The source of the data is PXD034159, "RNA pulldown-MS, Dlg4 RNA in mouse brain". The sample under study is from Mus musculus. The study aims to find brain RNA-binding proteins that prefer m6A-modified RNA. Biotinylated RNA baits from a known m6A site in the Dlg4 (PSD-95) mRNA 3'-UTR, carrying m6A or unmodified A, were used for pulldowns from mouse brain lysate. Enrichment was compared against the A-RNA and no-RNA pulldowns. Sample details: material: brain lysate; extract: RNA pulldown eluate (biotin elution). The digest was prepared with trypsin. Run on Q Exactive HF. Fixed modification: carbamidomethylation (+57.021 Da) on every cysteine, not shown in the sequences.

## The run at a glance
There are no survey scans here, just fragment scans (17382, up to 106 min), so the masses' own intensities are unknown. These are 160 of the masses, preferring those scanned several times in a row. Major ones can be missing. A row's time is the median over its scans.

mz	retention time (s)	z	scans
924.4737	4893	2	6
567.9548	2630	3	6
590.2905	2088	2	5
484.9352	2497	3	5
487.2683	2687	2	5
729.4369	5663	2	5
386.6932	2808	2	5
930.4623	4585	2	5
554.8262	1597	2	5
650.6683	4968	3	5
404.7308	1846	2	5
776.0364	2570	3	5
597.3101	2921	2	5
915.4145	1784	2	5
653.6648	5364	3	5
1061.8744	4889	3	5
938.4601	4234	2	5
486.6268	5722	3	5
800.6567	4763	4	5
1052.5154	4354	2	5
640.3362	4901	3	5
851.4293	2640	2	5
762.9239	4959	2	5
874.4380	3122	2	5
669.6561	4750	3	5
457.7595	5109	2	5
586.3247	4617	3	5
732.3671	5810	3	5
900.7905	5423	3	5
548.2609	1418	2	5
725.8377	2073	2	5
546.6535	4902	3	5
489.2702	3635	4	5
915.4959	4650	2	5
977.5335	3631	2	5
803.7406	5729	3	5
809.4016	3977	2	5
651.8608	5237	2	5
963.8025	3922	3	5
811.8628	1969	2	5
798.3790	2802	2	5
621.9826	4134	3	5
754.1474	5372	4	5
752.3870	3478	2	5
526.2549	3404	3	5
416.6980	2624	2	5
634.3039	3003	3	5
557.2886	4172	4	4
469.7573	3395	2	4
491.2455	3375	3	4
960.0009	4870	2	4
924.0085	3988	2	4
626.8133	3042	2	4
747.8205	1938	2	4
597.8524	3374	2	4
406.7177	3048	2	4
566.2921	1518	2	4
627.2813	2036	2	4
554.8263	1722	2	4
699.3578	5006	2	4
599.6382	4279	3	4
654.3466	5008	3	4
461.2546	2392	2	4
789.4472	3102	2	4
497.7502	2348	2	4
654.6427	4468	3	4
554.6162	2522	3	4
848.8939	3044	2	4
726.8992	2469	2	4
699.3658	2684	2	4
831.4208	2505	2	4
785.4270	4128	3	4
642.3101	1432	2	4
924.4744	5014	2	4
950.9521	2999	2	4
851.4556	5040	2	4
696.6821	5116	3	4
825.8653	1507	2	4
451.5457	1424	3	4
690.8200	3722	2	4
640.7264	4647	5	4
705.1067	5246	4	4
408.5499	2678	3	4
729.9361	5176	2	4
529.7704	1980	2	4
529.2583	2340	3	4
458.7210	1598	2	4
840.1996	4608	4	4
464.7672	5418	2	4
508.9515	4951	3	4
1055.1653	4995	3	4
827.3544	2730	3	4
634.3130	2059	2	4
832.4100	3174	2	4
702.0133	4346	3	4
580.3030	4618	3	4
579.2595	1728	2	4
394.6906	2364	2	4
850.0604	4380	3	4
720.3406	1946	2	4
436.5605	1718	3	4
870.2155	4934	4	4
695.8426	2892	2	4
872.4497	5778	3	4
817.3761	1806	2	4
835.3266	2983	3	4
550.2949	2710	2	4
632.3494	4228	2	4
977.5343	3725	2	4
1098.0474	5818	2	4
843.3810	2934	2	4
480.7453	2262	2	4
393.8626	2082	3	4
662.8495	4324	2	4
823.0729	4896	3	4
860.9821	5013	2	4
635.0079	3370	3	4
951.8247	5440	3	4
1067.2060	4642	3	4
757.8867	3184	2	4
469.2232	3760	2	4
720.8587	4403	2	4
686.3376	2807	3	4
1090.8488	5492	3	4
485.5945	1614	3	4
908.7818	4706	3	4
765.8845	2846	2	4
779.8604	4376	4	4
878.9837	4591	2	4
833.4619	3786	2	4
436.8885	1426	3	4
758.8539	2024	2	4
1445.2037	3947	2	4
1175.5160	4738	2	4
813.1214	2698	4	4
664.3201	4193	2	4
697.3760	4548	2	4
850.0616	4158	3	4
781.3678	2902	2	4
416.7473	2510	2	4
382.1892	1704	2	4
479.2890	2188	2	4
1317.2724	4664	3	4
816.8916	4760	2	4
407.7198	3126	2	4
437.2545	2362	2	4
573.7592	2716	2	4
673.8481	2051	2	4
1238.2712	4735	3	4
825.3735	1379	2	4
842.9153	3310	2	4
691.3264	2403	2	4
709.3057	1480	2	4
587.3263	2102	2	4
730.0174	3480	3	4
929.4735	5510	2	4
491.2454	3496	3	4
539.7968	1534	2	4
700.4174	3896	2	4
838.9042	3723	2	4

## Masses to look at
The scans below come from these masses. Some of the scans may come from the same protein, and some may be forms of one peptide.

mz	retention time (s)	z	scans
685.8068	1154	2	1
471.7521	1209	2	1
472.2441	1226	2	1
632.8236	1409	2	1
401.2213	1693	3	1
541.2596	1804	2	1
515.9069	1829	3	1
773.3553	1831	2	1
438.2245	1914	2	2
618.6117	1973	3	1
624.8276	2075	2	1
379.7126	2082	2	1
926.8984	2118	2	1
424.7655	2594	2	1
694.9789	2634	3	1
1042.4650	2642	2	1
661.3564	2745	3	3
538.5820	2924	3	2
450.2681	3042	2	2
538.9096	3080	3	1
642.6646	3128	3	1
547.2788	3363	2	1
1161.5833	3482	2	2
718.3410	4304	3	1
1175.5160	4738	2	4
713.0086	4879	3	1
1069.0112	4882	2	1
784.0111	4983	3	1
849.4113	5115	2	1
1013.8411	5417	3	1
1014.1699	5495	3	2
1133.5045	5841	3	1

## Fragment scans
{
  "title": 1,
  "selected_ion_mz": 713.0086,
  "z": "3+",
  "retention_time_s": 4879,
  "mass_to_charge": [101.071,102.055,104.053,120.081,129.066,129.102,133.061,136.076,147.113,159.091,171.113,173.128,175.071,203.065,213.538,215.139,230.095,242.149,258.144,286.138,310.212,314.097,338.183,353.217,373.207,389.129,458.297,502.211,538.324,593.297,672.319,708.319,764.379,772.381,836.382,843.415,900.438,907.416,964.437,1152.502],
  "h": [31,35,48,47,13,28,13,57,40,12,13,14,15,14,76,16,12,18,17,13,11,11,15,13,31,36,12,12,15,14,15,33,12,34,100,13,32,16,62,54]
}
Likeliest peptide: DSEGLGISIIGMGAGADM[Oxidation]GLEK, confident, 99%
Source protein: Neurabin-2 (Ppp1r9b, Q6R891)
Assignments: 101.071 [internal GA-CO], 102.055 [immonium E], 104.053 [immonium M], 129.066 [internal GA], 129.102 [y1-H2O], 147.113 [y1], 171.113 [internal GL], 175.071 [a2], 203.065 [b2], 258.144 [y2-H2O], 314.097 [b3-H2O], 389.129 [b4], 502.211 [b5], 593.297 [y5], 672.319 [b7], 708.319 [y6], 772.381 [y8-CH4SO], 836.382 [y8], 843.415 [y9-CH4SO], 900.438 [y10-CH4SO], 907.416 [y9], 964.437 [y10], 1152.502 [y12]

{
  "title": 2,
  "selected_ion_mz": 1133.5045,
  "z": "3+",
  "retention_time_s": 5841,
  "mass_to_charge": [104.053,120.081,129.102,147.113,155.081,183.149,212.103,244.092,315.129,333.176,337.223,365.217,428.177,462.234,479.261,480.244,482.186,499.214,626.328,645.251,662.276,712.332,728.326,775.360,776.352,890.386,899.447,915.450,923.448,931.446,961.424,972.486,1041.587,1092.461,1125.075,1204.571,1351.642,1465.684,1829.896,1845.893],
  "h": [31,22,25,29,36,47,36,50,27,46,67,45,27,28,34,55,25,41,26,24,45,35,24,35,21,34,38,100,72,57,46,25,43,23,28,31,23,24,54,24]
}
Likeliest peptide: NPTDAYLDAM[Oxidation]M[Oxidation]NEAPGPINFTMFLTMFGEK, confident, 98%
Source protein: Myosin regulatory light chain 12B (Myl12b, Q3THE2)
Assignments: 104.053 [immonium M], 120.081 [immonium F], 129.102 [y1-H2O], 147.113 [y1], 155.081 [internal PG], 212.103 [b2], 244.092 [internal NE], 315.129 [internal NEA], 333.176 [y3], 365.217 [internal PGPI], 428.177 [b4], 462.234 [y4-H2O], 479.261 [internal PGPIN], 480.244 [y4], 482.186 [b5-NH3], 499.214 [b5], 626.328 [internal PGPINF], 645.251 [b6-NH3], 662.276 [b6], 712.332 [y6], 775.360 [b7], 890.386 [b8], 915.450 [y16++], 961.424 [b9], 972.486 [y8], 1204.571 [y10], 1351.642 [y11], 1465.684 [y12], 1829.896 [y16]

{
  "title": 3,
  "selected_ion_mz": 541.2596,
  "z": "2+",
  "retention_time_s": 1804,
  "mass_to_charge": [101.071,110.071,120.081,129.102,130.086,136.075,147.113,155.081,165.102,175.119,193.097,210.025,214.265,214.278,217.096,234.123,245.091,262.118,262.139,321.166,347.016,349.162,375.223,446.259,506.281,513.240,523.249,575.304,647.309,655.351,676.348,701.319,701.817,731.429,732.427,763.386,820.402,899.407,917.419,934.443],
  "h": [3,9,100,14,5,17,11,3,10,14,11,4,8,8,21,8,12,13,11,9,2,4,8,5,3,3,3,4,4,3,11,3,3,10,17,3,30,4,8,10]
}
Likeliest peptide: FNGSTEALDK, confident, 99%
Source protein: Neurabin-2 (Ppp1r9b, Q6R891)
Assignments: 120.081 [immonium F], 129.102 [y1-H2O], 130.086 [y1-NH3], 147.113 [y1], 234.123 [a2], 245.091 [b2-NH3], 262.118 [b2], 262.139 [y2], 375.223 [y3], 446.259 [y4], 575.304 [y5], 676.348 [y6], 763.386 [y7], 820.402 [y8], 917.419 [y9-NH3], 934.443 [y9]

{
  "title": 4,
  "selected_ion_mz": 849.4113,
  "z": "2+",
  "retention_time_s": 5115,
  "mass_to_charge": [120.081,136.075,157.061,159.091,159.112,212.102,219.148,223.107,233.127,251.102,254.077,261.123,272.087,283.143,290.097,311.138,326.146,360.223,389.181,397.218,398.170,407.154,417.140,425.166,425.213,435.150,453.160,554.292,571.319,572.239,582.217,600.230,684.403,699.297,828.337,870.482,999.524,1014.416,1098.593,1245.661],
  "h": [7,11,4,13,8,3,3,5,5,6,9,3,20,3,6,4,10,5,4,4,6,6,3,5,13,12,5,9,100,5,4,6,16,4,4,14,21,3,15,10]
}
Likeliest peptide: not identified

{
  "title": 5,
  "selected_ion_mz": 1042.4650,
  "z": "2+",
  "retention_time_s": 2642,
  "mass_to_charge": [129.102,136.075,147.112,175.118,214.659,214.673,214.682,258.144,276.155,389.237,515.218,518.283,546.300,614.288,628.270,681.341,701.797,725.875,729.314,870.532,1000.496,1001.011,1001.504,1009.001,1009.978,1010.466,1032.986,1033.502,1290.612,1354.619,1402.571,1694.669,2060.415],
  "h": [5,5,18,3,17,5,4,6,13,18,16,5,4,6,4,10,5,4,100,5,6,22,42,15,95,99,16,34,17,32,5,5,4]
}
Likeliest peptide: RNEDVDPM[Oxidation]AASAEYELEK via the M+1 peak, fairly confident, 90%
Source protein: Neurabin-2 (Ppp1r9b, Q6R891)
Assignments: 129.102 [y1-H2O], 136.075 [immonium Y], 147.112 [y1], 258.144 [y2-H2O], 276.155 [y2], 389.237 [y3], 515.218 [b4], 518.283 [y4], 614.288 [b5], 628.270 [b12-H2O++], 681.341 [y5], 701.797 [b13++], 729.314 [b6], 1290.612 [y12-CH4SO], 1354.619 [y12], 1402.571 [b13], 1694.669 [b15]

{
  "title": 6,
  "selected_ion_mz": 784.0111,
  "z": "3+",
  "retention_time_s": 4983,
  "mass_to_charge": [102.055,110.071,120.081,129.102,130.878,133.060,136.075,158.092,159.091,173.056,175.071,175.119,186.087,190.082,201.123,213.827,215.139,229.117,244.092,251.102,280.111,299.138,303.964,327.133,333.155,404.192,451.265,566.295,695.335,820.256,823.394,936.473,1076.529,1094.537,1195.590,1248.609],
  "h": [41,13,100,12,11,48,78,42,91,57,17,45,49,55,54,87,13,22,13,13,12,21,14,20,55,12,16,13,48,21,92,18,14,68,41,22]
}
Likeliest peptide: NAFACFDEEATGTIQEDYLR, confident, 99%
Source protein: Myosin regulatory light chain 12B (Myl12b, Q3THE2)
Assignments: 102.055 [immonium E], 120.081 [immonium F], 136.075 [immonium Y], 158.092 [a2], 175.119 [y1], 186.087 [b2], 215.139 [internal TI], 333.155 [b3], 404.192 [b4], 451.265 [y3], 566.295 [y4], 695.335 [y5], 823.394 [y6], 936.473 [y7], 1076.529 [y9-H2O], 1094.537 [y9], 1195.590 [y10], 1248.609 [y11-H2O]

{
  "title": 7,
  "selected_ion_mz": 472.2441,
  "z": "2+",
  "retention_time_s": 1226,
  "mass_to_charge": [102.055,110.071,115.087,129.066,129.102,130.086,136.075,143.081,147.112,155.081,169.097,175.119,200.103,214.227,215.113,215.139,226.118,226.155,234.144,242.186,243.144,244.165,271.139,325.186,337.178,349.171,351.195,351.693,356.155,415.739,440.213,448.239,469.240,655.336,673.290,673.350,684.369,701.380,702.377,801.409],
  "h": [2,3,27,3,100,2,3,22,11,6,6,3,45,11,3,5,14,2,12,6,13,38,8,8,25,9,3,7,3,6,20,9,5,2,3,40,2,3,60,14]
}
Likeliest peptide: AAGAPQVN[Deamidated]SK, confident, 99%
Source protein: Neurabin-2 (Ppp1r9b, Q6R891)
Assignments: 115.087 [a2], 129.102 [y1-H2O], 130.086 [y1-NH3], 143.081 [b2], 147.112 [y1], 200.103 [b3], 226.118 [internal GAP], 234.144 [y2], 243.144 [a4], 271.139 [b4], 325.186 [internal PQV], 337.178 [y6++], 349.171 [y3], 440.213 [internal PQVN[Deamidated]], 448.239 [y4], 655.336 [y6-H2O], 673.350 [y6], 801.409 [y8]

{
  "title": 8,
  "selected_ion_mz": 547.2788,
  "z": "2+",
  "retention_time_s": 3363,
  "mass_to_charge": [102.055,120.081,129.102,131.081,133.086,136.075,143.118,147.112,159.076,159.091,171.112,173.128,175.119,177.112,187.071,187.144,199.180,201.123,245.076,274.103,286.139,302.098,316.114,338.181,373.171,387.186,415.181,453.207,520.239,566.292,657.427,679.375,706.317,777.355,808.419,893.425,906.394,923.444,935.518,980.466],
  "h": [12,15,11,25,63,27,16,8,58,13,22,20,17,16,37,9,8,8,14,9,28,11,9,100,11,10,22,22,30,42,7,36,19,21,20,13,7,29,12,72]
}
Likeliest peptide: LGDEILDYR, confident, 99%
Source protein: Actin-binding LIM protein 2 (Ablim2, Q8BL65)
Assignments: 102.055 [immonium E], 136.075 [immonium Y], 143.118 [a2], 171.112 [b2], 175.119 [y1], 245.076 [internal DE], 286.139 [b3], 302.098 [internal GDE], 338.181 [y2], 387.186 [a4], 415.181 [b4], 453.207 [y3], 566.292 [y4], 679.375 [y5], 808.419 [y6], 923.444 [y7], 980.466 [y8]

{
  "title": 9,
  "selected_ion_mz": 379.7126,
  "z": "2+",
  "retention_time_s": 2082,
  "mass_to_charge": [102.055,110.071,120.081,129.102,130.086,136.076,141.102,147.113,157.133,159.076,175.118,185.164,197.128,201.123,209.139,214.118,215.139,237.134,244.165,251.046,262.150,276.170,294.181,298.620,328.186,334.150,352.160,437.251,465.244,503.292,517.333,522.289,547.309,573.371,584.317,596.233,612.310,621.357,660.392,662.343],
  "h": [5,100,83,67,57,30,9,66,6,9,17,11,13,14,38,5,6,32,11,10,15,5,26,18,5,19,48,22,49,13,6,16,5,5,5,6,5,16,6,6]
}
Likeliest peptide: no confident match

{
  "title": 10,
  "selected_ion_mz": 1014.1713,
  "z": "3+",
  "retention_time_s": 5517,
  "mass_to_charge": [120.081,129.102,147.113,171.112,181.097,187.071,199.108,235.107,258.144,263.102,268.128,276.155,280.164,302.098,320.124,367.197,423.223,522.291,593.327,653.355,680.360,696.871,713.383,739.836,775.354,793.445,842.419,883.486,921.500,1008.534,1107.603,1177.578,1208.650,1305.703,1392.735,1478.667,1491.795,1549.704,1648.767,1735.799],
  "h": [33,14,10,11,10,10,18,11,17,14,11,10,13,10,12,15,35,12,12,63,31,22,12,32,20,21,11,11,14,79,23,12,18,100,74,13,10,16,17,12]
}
Likeliest peptide: FNGSTEALDKLDADAVSPTVSQLSAVFEK via the M+1 peak, fairly confident, 90%
Source protein: Neurabin-2 (Ppp1r9b, Q6R891)
Assignments: 120.081 [immonium F], 129.102 [y1-H2O], 147.113 [y1], 171.112 [internal AV], 181.097 [internal PT-H2O], 187.071 [internal DA], 199.108 [internal PT], 258.144 [y2-H2O], 276.155 [y2], 302.098 [internal DAD], 423.223 [y3], 522.291 [y4], 593.327 [y5], 653.355 [y12++], 680.360 [y6], 696.871 [y13++], 793.445 [y7], 921.500 [y8], 1008.534 [y9], 1107.603 [y10], 1208.650 [y11], 1305.703 [y12], 1392.735 [y13], 1491.795 [y14]

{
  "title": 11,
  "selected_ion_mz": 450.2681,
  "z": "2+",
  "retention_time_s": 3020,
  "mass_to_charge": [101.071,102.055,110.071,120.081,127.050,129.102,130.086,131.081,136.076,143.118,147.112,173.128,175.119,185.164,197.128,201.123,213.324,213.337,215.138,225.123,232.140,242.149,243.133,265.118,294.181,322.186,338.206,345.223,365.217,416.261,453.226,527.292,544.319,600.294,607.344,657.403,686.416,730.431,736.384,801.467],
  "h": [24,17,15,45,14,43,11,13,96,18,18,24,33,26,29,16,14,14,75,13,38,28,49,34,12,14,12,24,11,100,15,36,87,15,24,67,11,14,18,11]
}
Likeliest peptide: ELLQAIGR, confident, 99%
Source protein: Coiled-coil domain-containing protein 177 (Ccdc177, Q3UHB8)
Assignments: 101.071 [immonium Q], 102.055 [a1], 175.119 [y1], 215.138 [a2], 225.123 [b2-H2O], 232.140 [y2], 242.149 [internal LQ], 243.133 [b2], 338.206 [b3-H2O], 345.223 [y3], 416.261 [y4], 527.292 [y5-NH3], 544.319 [y5], 657.403 [y6]

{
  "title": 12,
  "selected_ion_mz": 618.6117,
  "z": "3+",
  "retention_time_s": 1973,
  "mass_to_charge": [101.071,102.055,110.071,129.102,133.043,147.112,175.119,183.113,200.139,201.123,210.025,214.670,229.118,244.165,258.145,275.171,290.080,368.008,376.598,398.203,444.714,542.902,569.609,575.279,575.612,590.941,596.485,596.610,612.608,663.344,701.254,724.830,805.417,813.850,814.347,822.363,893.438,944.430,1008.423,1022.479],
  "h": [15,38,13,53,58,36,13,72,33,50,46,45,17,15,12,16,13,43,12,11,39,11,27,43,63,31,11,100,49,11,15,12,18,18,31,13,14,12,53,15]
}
Likeliest peptide: QVCEDSLETEKMEQK, fairly confident, 90%
Source protein: Target of EGR1 protein 1 (Toe1, Q9D2E2)
Assignments: 101.071 [a1], 102.055 [immonium E], 129.102 [y1-H2O], 133.043 [immonium C(cam)], 147.112 [y1], 200.139 [a2], 258.145 [y2-NH3], 275.171 [y2], 542.902 [y13+++], 612.608 [p-H2O+++], 663.344 [y5], 701.254 [b6-H2O], 724.830 [y12-H2O++], 813.850 [y13++], 814.347 [y13++ isotope], 893.438 [y7], 1022.479 [y8]

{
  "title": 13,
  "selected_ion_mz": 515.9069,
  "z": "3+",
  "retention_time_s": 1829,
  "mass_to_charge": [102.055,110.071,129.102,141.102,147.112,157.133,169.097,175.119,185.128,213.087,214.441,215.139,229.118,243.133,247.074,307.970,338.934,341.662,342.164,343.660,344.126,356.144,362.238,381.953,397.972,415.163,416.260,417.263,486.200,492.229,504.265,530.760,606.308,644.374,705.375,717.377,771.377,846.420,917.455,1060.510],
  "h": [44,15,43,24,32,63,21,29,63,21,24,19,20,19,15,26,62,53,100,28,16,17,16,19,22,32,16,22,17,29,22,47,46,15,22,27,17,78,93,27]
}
Likeliest peptide: APDMAPEEVDESKK, confident, 99%
Source protein: Neurabin-2 (Ppp1r9b, Q6R891)
Assignments: 102.055 [immonium E], 129.102 [y1-H2O], 141.102 [a2], 147.112 [y1], 169.097 [b2], 344.126 [internal PDM], 356.144 [internal PEE], 362.238 [y3], 415.163 [b4], 486.200 [b5], 492.229 [y13+++], 530.760 [y9++], 606.308 [y5], 705.375 [y6], 1060.510 [y9]
Another precursor seems to contribute: IAENVEEVK (2+), giving 185.128 [b2], 504.265 [y4], 717.377 [y6], 846.420 [y7], 917.455 [y8]

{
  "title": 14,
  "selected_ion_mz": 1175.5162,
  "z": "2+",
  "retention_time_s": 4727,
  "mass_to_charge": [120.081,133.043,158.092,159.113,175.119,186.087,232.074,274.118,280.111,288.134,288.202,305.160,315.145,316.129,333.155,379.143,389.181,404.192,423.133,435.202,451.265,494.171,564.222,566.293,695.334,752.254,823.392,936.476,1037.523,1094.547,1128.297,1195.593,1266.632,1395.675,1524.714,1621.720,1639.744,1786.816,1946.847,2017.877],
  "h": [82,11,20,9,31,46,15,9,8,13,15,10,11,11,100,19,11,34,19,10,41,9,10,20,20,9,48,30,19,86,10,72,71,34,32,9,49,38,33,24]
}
Same neutral mass as scan 6, in a different charge state, but 4 min earlier. Shared peaks include scan 6's y1, y3, y4, y5, y6, y7, y9 and y10.
Likeliest peptide: NAFACFDEEATGTIQEDYLR, confident, 99%
Source protein: Myosin regulatory light chain 12B (Myl12b, Q3THE2)
Assignments: 120.081 [immonium F], 133.043 [immonium C(cam)], 158.092 [a2], 175.119 [y1], 186.087 [b2], 232.074 [internal AC], 288.202 [y2], 305.160 [a3], 315.145 [b3-H2O], 316.129 [b3-NH3], 333.155 [b3], 379.143 [internal FAC], 404.192 [b4], 423.133 [internal CFD], 451.265 [y3], 494.171 [internal ACFD], 564.222 [b5], 566.293 [y4], 695.334 [y5], 823.392 [y6], 936.476 [y7], 1037.523 [y8], 1094.547 [y9], 1195.593 [y10], 1266.632 [y11], 1395.675 [y12], 1524.714 [y13], 1621.720 [y14-H2O], 1639.744 [y14], 1786.816 [y15], 1946.847 [y16], 2017.877 [y17]

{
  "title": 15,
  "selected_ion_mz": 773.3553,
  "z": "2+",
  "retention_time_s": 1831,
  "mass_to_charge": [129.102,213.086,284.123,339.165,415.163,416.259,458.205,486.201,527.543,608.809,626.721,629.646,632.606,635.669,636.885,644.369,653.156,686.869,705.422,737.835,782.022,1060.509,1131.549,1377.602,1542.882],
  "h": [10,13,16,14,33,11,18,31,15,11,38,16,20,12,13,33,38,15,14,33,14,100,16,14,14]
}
Same neutral mass as scan 13, at another charge and at about the same time. The peaks in common include scan 13's b4, b5 and y9.
Likeliest peptide: APDMAPEEVDESKK, fairly confident, 90%
Source protein: Neurabin-2 (Ppp1r9b, Q6R891)
Assignments: 129.102 [y1-H2O], 213.086 [internal PD], 284.123 [b3], 415.163 [b4], 458.205 [a5], 486.201 [b5], 737.835 [y13++], 1060.509 [y9], 1131.549 [y10], 1377.602 [y12]

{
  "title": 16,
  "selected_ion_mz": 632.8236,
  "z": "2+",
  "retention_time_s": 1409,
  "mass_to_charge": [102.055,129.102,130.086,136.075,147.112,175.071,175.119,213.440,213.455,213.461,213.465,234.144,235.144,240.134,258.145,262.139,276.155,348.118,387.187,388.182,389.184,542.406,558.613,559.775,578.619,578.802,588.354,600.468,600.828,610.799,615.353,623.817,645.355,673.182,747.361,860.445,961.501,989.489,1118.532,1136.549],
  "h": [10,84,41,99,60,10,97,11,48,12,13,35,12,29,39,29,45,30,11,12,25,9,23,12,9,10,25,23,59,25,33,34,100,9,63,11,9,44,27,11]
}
Likeliest peptide: KEEM[Oxidation]DKLLDK, confident, 99%
Source protein: Neurabin-2 (Ppp1r9b, Q6R891)
Assignments: 102.055 [immonium E], 129.102 [y1-H2O], 130.086 [y1-NH3], 147.112 [y1], 240.134 [b2-H2O], 258.145 [b2], 262.139 [y2], 387.187 [b3], 559.775 [b9++], 600.828 [p-CH4SO++], 623.817 [p-H2O++], 989.489 [y8-H2O], 1118.532 [b9], 1136.549 [y9]

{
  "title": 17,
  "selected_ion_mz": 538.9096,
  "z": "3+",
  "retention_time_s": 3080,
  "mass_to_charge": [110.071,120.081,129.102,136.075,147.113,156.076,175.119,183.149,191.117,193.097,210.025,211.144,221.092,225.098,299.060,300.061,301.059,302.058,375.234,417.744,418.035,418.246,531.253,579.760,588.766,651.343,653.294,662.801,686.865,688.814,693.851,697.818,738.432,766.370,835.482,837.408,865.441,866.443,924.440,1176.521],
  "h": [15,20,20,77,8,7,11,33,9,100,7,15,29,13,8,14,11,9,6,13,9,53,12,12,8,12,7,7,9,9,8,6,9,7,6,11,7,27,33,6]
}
Likeliest peptide: GYAFN[Deamidated]HSADFETVR, confident, 99%
Source protein: Actin-related protein 2 (Actr2, P61161)
Assignments: 110.071 [immonium H], 120.081 [immonium F], 136.075 [immonium Y], 175.119 [y1], 193.097 [a2], 221.092 [b2], 225.098 [internal HS], 375.234 [y3], 531.253 [y9++], 579.760 [y10-H2O++], 588.766 [y10++], 651.343 [y5], 653.294 [y11-H2O++], 688.814 [y12-H2O++], 697.818 [y12++], 766.370 [y6], 837.408 [y7], 924.440 [y8], 1176.521 [y10]

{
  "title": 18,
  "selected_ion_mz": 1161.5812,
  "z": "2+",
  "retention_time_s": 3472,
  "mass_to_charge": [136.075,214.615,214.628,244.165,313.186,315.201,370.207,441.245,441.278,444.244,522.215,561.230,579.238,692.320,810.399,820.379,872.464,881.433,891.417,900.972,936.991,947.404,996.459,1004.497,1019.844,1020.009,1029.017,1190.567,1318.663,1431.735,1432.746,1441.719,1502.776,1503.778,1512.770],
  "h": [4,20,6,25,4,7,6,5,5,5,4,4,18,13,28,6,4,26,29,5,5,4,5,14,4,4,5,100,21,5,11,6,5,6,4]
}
Likeliest peptide: SAYEAGIQALKPPDAPGPDEAPK, confident, 99%
Source protein: Neurabin-2 (Ppp1r9b, Q6R891)
Assignments: 136.075 [immonium Y], 244.165 [y2], 313.186 [internal IQA], 315.201 [y3], 370.207 [internal AGIQ], 441.278 [internal QALK], 444.244 [y4], 522.215 [b5], 561.230 [b6-H2O], 579.238 [b6], 692.320 [b7], 810.399 [y8], 820.379 [b8], 872.464 [y17++], 881.433 [y9], 891.417 [b9], 900.972 [y18++], 996.459 [y10], 1004.497 [b10], 1190.567 [y12], 1318.663 [y13], 1431.735 [y14], 1441.719 [b14], 1502.776 [y15], 1503.778 [y15 isotope], 1512.770 [b15]

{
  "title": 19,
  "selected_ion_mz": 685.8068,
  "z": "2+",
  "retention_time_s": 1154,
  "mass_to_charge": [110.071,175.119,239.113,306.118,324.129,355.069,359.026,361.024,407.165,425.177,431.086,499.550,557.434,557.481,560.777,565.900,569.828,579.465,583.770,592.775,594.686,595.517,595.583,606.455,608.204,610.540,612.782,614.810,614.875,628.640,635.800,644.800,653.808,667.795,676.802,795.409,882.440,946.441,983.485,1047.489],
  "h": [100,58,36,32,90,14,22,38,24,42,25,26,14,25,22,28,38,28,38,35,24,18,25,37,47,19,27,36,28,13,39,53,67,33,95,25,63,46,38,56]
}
Likeliest peptide: EGHTSSLEM[Oxidation]AHR, fairly confident, 90%
Source protein: Target of EGR1 protein 1 (Toe1, Q9D2E2)
Assignments: 110.071 [immonium H], 175.119 [y1], 239.113 [internal HT], 306.118 [b3-H2O], 324.129 [b3], 407.165 [b4-H2O], 425.177 [b4], 560.777 [y10-CH4SO++], 583.770 [y10-H2O++], 592.775 [y10++], 653.808 [p-CH4SO++], 676.802 [p-H2O++], 795.409 [y7-CH4SO], 882.440 [y8-CH4SO], 946.441 [y8], 983.485 [y9-CH4SO], 1047.489 [y9]

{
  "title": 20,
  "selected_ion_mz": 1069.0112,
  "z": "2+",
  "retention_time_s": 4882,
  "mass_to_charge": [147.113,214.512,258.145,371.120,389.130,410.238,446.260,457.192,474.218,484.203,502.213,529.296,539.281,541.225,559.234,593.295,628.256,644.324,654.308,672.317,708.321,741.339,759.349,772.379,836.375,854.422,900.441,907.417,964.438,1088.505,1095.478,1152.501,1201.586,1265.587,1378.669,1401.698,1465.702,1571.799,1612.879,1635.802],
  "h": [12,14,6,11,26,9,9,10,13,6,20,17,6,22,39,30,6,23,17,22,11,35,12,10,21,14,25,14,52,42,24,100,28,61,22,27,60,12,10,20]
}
The same neutral mass as scan 1, at another charge and at about the same time. Recurring here: that scan's b7, y1, y5, y6, y8, y9, y10 and y12.
Likeliest peptide: DSEGLGISIIGMGAGADM[Oxidation]GLEK, confident, 99%
Source protein: Neurabin-2 (Ppp1r9b, Q6R891)
Assignments: 147.113 [y1], 258.145 [y2-H2O], 371.120 [b4-H2O], 389.130 [b4], 446.260 [y4], 474.218 [a5], 484.203 [b5-H2O], 502.213 [b5], 529.296 [y5-CH4SO], 541.225 [b6-H2O], 559.234 [b6], 593.295 [y5], 644.324 [a7], 654.308 [b7-H2O], 672.317 [b7], 708.321 [y6], 741.339 [b8-H2O], 759.349 [b8], 772.379 [y8-CH4SO], 836.375 [y8], 854.422 [b9-H2O], 900.441 [y10-CH4SO], 907.417 [y9], 964.438 [y10], 1088.505 [y12-CH4SO], 1095.478 [y11], 1152.501 [y12], 1201.586 [y13-CH4SO], 1265.587 [y13], 1378.669 [y14], 1401.698 [y15-CH4SO], 1465.702 [y15], 1571.799 [y17-CH4SO], 1635.802 [y17]

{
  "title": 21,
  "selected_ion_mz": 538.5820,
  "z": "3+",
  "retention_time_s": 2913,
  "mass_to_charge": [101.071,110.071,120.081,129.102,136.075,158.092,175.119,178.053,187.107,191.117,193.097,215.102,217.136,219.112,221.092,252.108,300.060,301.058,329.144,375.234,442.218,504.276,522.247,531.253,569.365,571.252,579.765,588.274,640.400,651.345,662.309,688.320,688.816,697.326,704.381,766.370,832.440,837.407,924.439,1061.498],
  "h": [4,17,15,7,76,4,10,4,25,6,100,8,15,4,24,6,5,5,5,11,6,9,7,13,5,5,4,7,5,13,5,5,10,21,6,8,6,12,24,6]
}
Against scan 17, the neutral mass is about 0.98 Da lighter. The peaks in common include that scan's b2, y1, y3, y5, y6, y7, y8 and y9++. Moved by the same mass, divided by the ion's charge: scan 17's y10++ to 588.274, y12++ to 697.326.
Likeliest peptide: GYAFNHSADFETVR, confident, 99%
Source protein: Actin-related protein 2 (Actr2, P61161)
Assignments: 110.071 [immonium H], 120.081 [immonium F], 136.075 [immonium Y], 158.092 [y1-NH3], 175.119 [y1], 191.117 [internal AF-CO], 193.097 [a2], 219.112 [internal AF], 221.092 [b2], 252.108 [internal NH], 375.234 [y3], 504.276 [y4], 522.247 [y9-H2O++], 531.253 [y9++], 579.765 [y10-NH3++], 588.274 [y10++], 651.345 [y5], 688.320 [y12-H2O++], 688.816 [y12-NH3++], 697.326 [y12++], 766.370 [y6], 837.407 [y7], 924.439 [y8], 1061.498 [y9]

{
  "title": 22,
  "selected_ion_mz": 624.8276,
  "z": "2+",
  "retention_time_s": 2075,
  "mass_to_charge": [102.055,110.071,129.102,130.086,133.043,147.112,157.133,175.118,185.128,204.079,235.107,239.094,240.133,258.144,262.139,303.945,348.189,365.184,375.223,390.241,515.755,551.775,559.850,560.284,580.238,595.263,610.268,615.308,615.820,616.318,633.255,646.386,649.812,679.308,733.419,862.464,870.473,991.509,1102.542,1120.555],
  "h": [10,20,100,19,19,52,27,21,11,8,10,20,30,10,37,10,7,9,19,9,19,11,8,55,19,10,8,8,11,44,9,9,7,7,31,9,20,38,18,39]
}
Against scan 16, this peptide measures about 15.99 Da lighter. The peaks in common include that scan's b2, y1 and y2. Moved by the same mass, divided by the ion's charge: that scan's b9 to 1102.542, b9++ to 551.775, y9 to 1120.555.
Likeliest peptide: KEEMDKLLDK, confident, 99%
Source protein: Neurabin-2 (Ppp1r9b, Q6R891)
Assignments: 102.055 [immonium E], 129.102 [y1-H2O], 130.086 [y1-NH3], 147.112 [y1], 240.133 [b2-H2O], 258.144 [b2], 262.139 [y2], 375.223 [y3], 551.775 [b9++], 615.820 [p-H2O++], 616.318 [p-NH3++], 633.255 [b5], 862.464 [y7], 991.509 [y8], 1102.542 [b9], 1120.555 [y9]

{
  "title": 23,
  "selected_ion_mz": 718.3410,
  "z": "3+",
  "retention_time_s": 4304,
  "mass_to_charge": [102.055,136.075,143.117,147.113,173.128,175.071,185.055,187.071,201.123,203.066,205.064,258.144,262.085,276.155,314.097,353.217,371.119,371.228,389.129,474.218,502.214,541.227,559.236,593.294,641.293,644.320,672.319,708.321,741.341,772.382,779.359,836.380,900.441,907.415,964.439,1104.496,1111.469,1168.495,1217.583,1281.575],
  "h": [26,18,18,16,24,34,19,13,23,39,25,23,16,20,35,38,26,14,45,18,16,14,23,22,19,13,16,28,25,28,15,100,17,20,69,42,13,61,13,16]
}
Relative to scan 20, this peptide measures about 15.99 Da heavier. Recurring here: that scan's b6, b7, y1, y5, y6, y8, y9 and y10. Moved by the same mass: scan 20's y11 to 1111.469, y12 to 1168.495, y13 to 1281.575.
Likeliest peptide: DSEGLGISIIGM[Oxidation]GAGADM[Oxidation]GLEK, confident, 99%
Source protein: Neurabin-2 (Ppp1r9b, Q6R891)
Assignments: 102.055 [immonium E], 147.113 [y1], 173.128 [internal IS-CO], 175.071 [a2], 185.055 [b2-H2O], 187.071 [internal EG], 201.123 [internal IS], 203.066 [b2], 205.064 [internal GM[Oxidation]], 258.144 [y2-H2O], 262.085 [internal GM[Oxidation]G], 276.155 [y2], 314.097 [b3-H2O], 371.119 [b4-H2O], 371.228 [y3-H2O], 389.129 [b4], 474.218 [a5], 502.214 [b5], 541.227 [b6-H2O], 559.236 [b6], 593.294 [y5], 641.293 [y13++], 644.320 [a7], 672.319 [b7], 708.321 [y6], 772.382 [y8-CH4SO], 779.359 [y7], 836.380 [y8], 900.441 [y10-CH4SO], 907.415 [y9], 964.439 [y10], 1104.496 [y12-CH4SO], 1111.469 [y11], 1168.495 [y12], 1217.583 [y13-CH4SO], 1281.575 [y13]

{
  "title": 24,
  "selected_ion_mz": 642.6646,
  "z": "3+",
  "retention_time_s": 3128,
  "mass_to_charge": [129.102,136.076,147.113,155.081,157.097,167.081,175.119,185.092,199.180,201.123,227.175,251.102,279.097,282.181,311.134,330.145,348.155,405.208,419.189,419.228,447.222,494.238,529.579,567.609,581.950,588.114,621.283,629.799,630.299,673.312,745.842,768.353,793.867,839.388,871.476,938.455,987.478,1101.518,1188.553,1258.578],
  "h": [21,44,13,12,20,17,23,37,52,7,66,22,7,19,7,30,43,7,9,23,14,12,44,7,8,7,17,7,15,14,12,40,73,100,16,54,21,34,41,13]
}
Likeliest peptide: LLLPGSSPSSPEDEVKDR, fairly confident, 90%
Source protein: Protein furry homolog (Fry, E9Q8I9)
Assignments: 175.119 [y1], 199.180 [a2], 227.175 [b2], 494.238 [y8++], 529.579 [y15+++], 621.283 [y11-NH3++], 629.799 [y11++], 673.312 [y12++], 793.867 [y15++], 987.478 [y8], 1258.578 [y11]

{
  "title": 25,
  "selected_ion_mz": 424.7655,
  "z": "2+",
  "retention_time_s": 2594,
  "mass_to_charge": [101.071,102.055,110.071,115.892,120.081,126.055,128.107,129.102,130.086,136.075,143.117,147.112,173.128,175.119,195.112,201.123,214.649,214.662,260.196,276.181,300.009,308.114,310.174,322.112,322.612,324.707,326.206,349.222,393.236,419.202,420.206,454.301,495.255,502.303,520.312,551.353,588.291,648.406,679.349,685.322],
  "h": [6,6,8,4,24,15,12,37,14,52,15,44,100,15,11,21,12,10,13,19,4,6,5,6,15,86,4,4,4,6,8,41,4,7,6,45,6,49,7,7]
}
Likeliest peptide: LSPPLPPK, fairly confident, 90%
Source protein: Phosphatase and actin regulator 1 (Phactr1, Q2M3X8)
Assignments: 129.102 [y1-H2O], 130.086 [y1-NH3], 147.112 [y1], 173.128 [a2], 195.112 [internal PP], 201.123 [b2], 276.181 [y5++], 324.707 [y6++], 454.301 [y4], 502.303 [internal PPLPP], 551.353 [y5], 648.406 [y6]

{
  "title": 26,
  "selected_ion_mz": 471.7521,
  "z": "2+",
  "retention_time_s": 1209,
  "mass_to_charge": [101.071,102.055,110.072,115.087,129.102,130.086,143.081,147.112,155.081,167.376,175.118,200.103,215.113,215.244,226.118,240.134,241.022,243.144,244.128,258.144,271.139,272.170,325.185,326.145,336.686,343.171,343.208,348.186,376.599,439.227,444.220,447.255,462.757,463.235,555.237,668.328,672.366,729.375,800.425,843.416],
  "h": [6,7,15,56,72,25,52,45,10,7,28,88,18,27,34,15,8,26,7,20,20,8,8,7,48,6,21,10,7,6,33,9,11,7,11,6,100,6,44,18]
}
Relative to scan 7, the neutral mass is about 0.98 Da lighter. Recurring here: that scan's b2, b3, b4 and y1. Moved by the same mass, divided by the ion's charge: scan 7's y3 to 348.186, y4 to 447.255, y6 to 672.366, y6++ to 336.686, y8 to 800.425.
Likeliest peptide: AAGAPQVNSK, confident, 99%
Source protein: Neurabin-2 (Ppp1r9b, Q6R891)
Assignments: 101.071 [immonium Q], 115.087 [a2], 129.102 [y1-H2O], 130.086 [y1-NH3], 143.081 [b2], 147.112 [y1], 200.103 [b3], 226.118 [internal PQ], 243.144 [a4], 271.139 [b4], 325.185 [internal PQV], 336.686 [y6++], 348.186 [y3], 439.227 [internal PQVN], 447.255 [y4], 463.235 [p-NH3++], 672.366 [y6], 800.425 [y8]

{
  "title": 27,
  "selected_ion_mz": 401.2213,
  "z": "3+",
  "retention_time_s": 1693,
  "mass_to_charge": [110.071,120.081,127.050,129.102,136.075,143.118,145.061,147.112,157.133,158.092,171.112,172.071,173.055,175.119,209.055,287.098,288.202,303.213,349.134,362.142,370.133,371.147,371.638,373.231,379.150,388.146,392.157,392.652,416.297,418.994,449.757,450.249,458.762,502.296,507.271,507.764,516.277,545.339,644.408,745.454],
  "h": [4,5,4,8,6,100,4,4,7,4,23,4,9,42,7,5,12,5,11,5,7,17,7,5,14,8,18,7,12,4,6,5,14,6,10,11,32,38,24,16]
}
Likeliest peptide: no peptide assigned

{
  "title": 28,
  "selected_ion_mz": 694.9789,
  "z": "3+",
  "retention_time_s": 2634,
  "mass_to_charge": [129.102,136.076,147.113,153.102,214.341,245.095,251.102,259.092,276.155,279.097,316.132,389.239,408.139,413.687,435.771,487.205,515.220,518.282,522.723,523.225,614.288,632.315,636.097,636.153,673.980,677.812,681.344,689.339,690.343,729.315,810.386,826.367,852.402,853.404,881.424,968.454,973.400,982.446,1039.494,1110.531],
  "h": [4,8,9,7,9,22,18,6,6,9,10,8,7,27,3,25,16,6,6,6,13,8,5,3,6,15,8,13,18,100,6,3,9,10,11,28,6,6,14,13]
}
Likeliest peptide: RNEDVDPM[Oxidation]AASAEYELEK, confident, 99%
Source protein: Neurabin-2 (Ppp1r9b, Q6R891)
Assignments: 129.102 [y1-H2O], 136.076 [immonium Y], 147.113 [y1], 245.095 [internal PM[Oxidation]], 276.155 [y2], 316.132 [internal PM[Oxidation]A], 389.239 [y3], 413.687 [b7++], 487.205 [b8++], 515.220 [b4], 518.282 [y4], 522.723 [b9++], 523.225 [b9++ isotope], 614.288 [b5], 677.812 [y12++], 681.344 [y5], 729.315 [b6], 810.386 [y6], 826.367 [b7], 881.424 [y7], 968.454 [y8], 973.400 [b8], 1039.494 [y9], 1110.531 [y10]

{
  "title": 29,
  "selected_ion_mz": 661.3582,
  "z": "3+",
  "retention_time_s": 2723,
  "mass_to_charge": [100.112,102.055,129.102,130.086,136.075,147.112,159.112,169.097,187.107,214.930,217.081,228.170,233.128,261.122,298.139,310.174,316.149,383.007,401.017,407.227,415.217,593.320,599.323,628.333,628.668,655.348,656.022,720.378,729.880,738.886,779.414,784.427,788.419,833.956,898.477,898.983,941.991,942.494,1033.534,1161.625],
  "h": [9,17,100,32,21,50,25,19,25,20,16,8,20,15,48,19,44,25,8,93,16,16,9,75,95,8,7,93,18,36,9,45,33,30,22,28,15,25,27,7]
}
Likeliest peptide: unassigned

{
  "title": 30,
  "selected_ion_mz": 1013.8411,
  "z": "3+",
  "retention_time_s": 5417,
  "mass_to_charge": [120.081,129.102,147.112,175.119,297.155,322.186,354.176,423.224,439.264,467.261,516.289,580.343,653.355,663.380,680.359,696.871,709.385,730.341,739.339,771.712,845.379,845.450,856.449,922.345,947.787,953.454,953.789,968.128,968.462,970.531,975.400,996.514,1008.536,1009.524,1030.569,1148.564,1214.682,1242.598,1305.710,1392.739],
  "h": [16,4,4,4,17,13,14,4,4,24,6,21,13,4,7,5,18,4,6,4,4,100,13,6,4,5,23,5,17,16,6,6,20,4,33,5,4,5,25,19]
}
Likeliest peptide: FNGSTEALDKLDADAVSPTVSQLSAVFEK, fairly confident, 90%
Source protein: Neurabin-2 (Ppp1r9b, Q6R891)
Assignments: 120.081 [immonium F], 129.102 [y1-H2O], 147.112 [y1], 423.224 [y3], 653.355 [y12++], 680.359 [y6], 696.871 [y13++], 730.341 [b14-H2O++], 739.339 [b14++], 1008.536 [y9], 1305.710 [y12], 1392.739 [y13]

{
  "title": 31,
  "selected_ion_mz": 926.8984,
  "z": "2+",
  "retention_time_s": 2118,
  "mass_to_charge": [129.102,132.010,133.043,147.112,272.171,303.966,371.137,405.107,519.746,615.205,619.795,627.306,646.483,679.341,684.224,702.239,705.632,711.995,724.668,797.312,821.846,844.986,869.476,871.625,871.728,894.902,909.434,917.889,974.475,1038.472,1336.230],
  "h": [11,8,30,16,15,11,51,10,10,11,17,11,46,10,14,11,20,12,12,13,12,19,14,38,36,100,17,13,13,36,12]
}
Likeliest peptide: [Gln->pyro-Glu]-QVCEDSLETEKM[Oxidation]EQK, confident, 99%
Source protein: Target of EGR1 protein 1 (Toe1, Q9D2E2)
Assignments: 129.102 [y1-H2O], 133.043 [immonium C(cam)], 147.112 [y1], 371.137 [b3], 405.107 [internal CED], 615.205 [b5], 619.795 [y10++], 679.341 [y5], 684.224 [b6-H2O], 702.239 [b6], 797.312 [b7-H2O], 821.846 [y13++], 894.902 [p-CH4SO++], 909.434 [y7], 917.889 [p-H2O++], 974.475 [y8-CH4SO], 1038.472 [y8]

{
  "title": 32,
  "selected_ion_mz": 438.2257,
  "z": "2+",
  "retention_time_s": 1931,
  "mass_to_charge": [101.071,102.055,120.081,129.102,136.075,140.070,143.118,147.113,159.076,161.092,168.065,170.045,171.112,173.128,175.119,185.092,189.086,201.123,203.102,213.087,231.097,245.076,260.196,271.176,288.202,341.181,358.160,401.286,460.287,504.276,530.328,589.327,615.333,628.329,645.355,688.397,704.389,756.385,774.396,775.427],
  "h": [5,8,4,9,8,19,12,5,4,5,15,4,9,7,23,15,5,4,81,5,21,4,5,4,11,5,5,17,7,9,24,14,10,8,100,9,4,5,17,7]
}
Likeliest peptide: TEEDILR, fairly confident, 95%
Source protein: AP1AR (Ap1ar, E9PYF7)
Assignments: 102.055 [immonium E], 175.119 [y1], 203.102 [a2], 213.087 [b2-H2O], 231.097 [b2], 245.076 [internal ED], 271.176 [y2-NH3], 288.202 [y2], 358.160 [internal EDI], 401.286 [y3], 628.329 [y5-NH3], 645.355 [y5], 756.385 [y6-H2O], 774.396 [y6]
Another precursor seems to contribute: TSVETALR (2+), giving 189.086 [b2], 460.287 [y4], 589.327 [y5], 688.397 [y6], 775.427 [y7]

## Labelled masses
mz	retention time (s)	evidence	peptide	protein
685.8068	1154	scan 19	EGHTSSLEM[Oxidation]AHR	Toe1
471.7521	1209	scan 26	AAGAPQVNSK	Ppp1r9b
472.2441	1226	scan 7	AAGAPQVN[Deamidated]SK	Ppp1r9b
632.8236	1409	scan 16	KEEM[Oxidation]DKLLDK	Ppp1r9b
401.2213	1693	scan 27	unknown	-
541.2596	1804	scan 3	FNGSTEALDK	Ppp1r9b
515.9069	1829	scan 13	APDMAPEEVDESKK	Ppp1r9b
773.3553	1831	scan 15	APDMAPEEVDESKK	Ppp1r9b
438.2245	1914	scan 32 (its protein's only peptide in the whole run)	TEEDILR	Ap1ar (rests on one peptide)
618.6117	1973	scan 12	QVCEDSLETEKMEQK	Toe1
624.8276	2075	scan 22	KEEMDKLLDK	Ppp1r9b
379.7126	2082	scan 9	unknown	-
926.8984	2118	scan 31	[Gln->pyro-Glu]-QVCEDSLETEKM[Oxidation]EQK	Toe1
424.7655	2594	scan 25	LSPPLPPK	Phactr1
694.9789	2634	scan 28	RNEDVDPM[Oxidation]AASAEYELEK	Ppp1r9b
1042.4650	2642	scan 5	RNEDVDPM[Oxidation]AASAEYELEK via the M+1 peak	Ppp1r9b
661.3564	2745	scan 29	unknown	-
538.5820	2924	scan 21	GYAFNHSADFETVR	Actr2
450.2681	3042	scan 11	ELLQAIGR	Ccdc177
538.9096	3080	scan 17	GYAFN[Deamidated]HSADFETVR	Actr2
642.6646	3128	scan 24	LLLPGSSPSSPEDEVKDR	Fry
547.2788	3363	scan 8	LGDEILDYR	Ablim2
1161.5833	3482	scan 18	SAYEAGIQALKPPDAPGPDEAPK	Ppp1r9b
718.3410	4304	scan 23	DSEGLGISIIGM[Oxidation]GAGADM[Oxidation]GLEK	Ppp1r9b
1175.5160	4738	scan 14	NAFACFDEEATGTIQEDYLR	Myl12b
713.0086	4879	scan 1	DSEGLGISIIGMGAGADM[Oxidation]GLEK	Ppp1r9b
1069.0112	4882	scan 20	DSEGLGISIIGMGAGADM[Oxidation]GLEK	Ppp1r9b
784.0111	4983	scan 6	NAFACFDEEATGTIQEDYLR	Myl12b
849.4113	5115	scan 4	unknown	-
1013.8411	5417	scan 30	FNGSTEALDKLDADAVSPTVSQLSAVFEK	Ppp1r9b
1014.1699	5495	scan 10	FNGSTEALDKLDADAVSPTVSQLSAVFEK via the M+1 peak	Ppp1r9b
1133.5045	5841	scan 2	NPTDAYLDAM[Oxidation]M[Oxidation]NEAPGPINFTMFLTMFGEK	Myl12b

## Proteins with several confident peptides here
- Scans 1, 3, 5, 7, 10, 13, 15, 16, 18, 20, 22, 23, 26, 28 and 30: 8 peptides of Neurabin-2 (Ppp1r9b, Q6R891). These scans cover residues 21-43, 189-217, 233-242, 371-384, 470-487, 502-523 and 791-800 of its 817 residues.
- Scans 2, 6 and 14: 2 peptides of Myosin regulatory light chain 12B (Myl12b, Q3THE2). These scans cover residues 64-93 and 105-124 of its 172 residues.
- Scans 12, 19 and 31: 2 peptides of Target of EGR1 protein 1 (Toe1, Q9D2E2). These scans cover residues 370-384 and 398-409 of its 511 residues.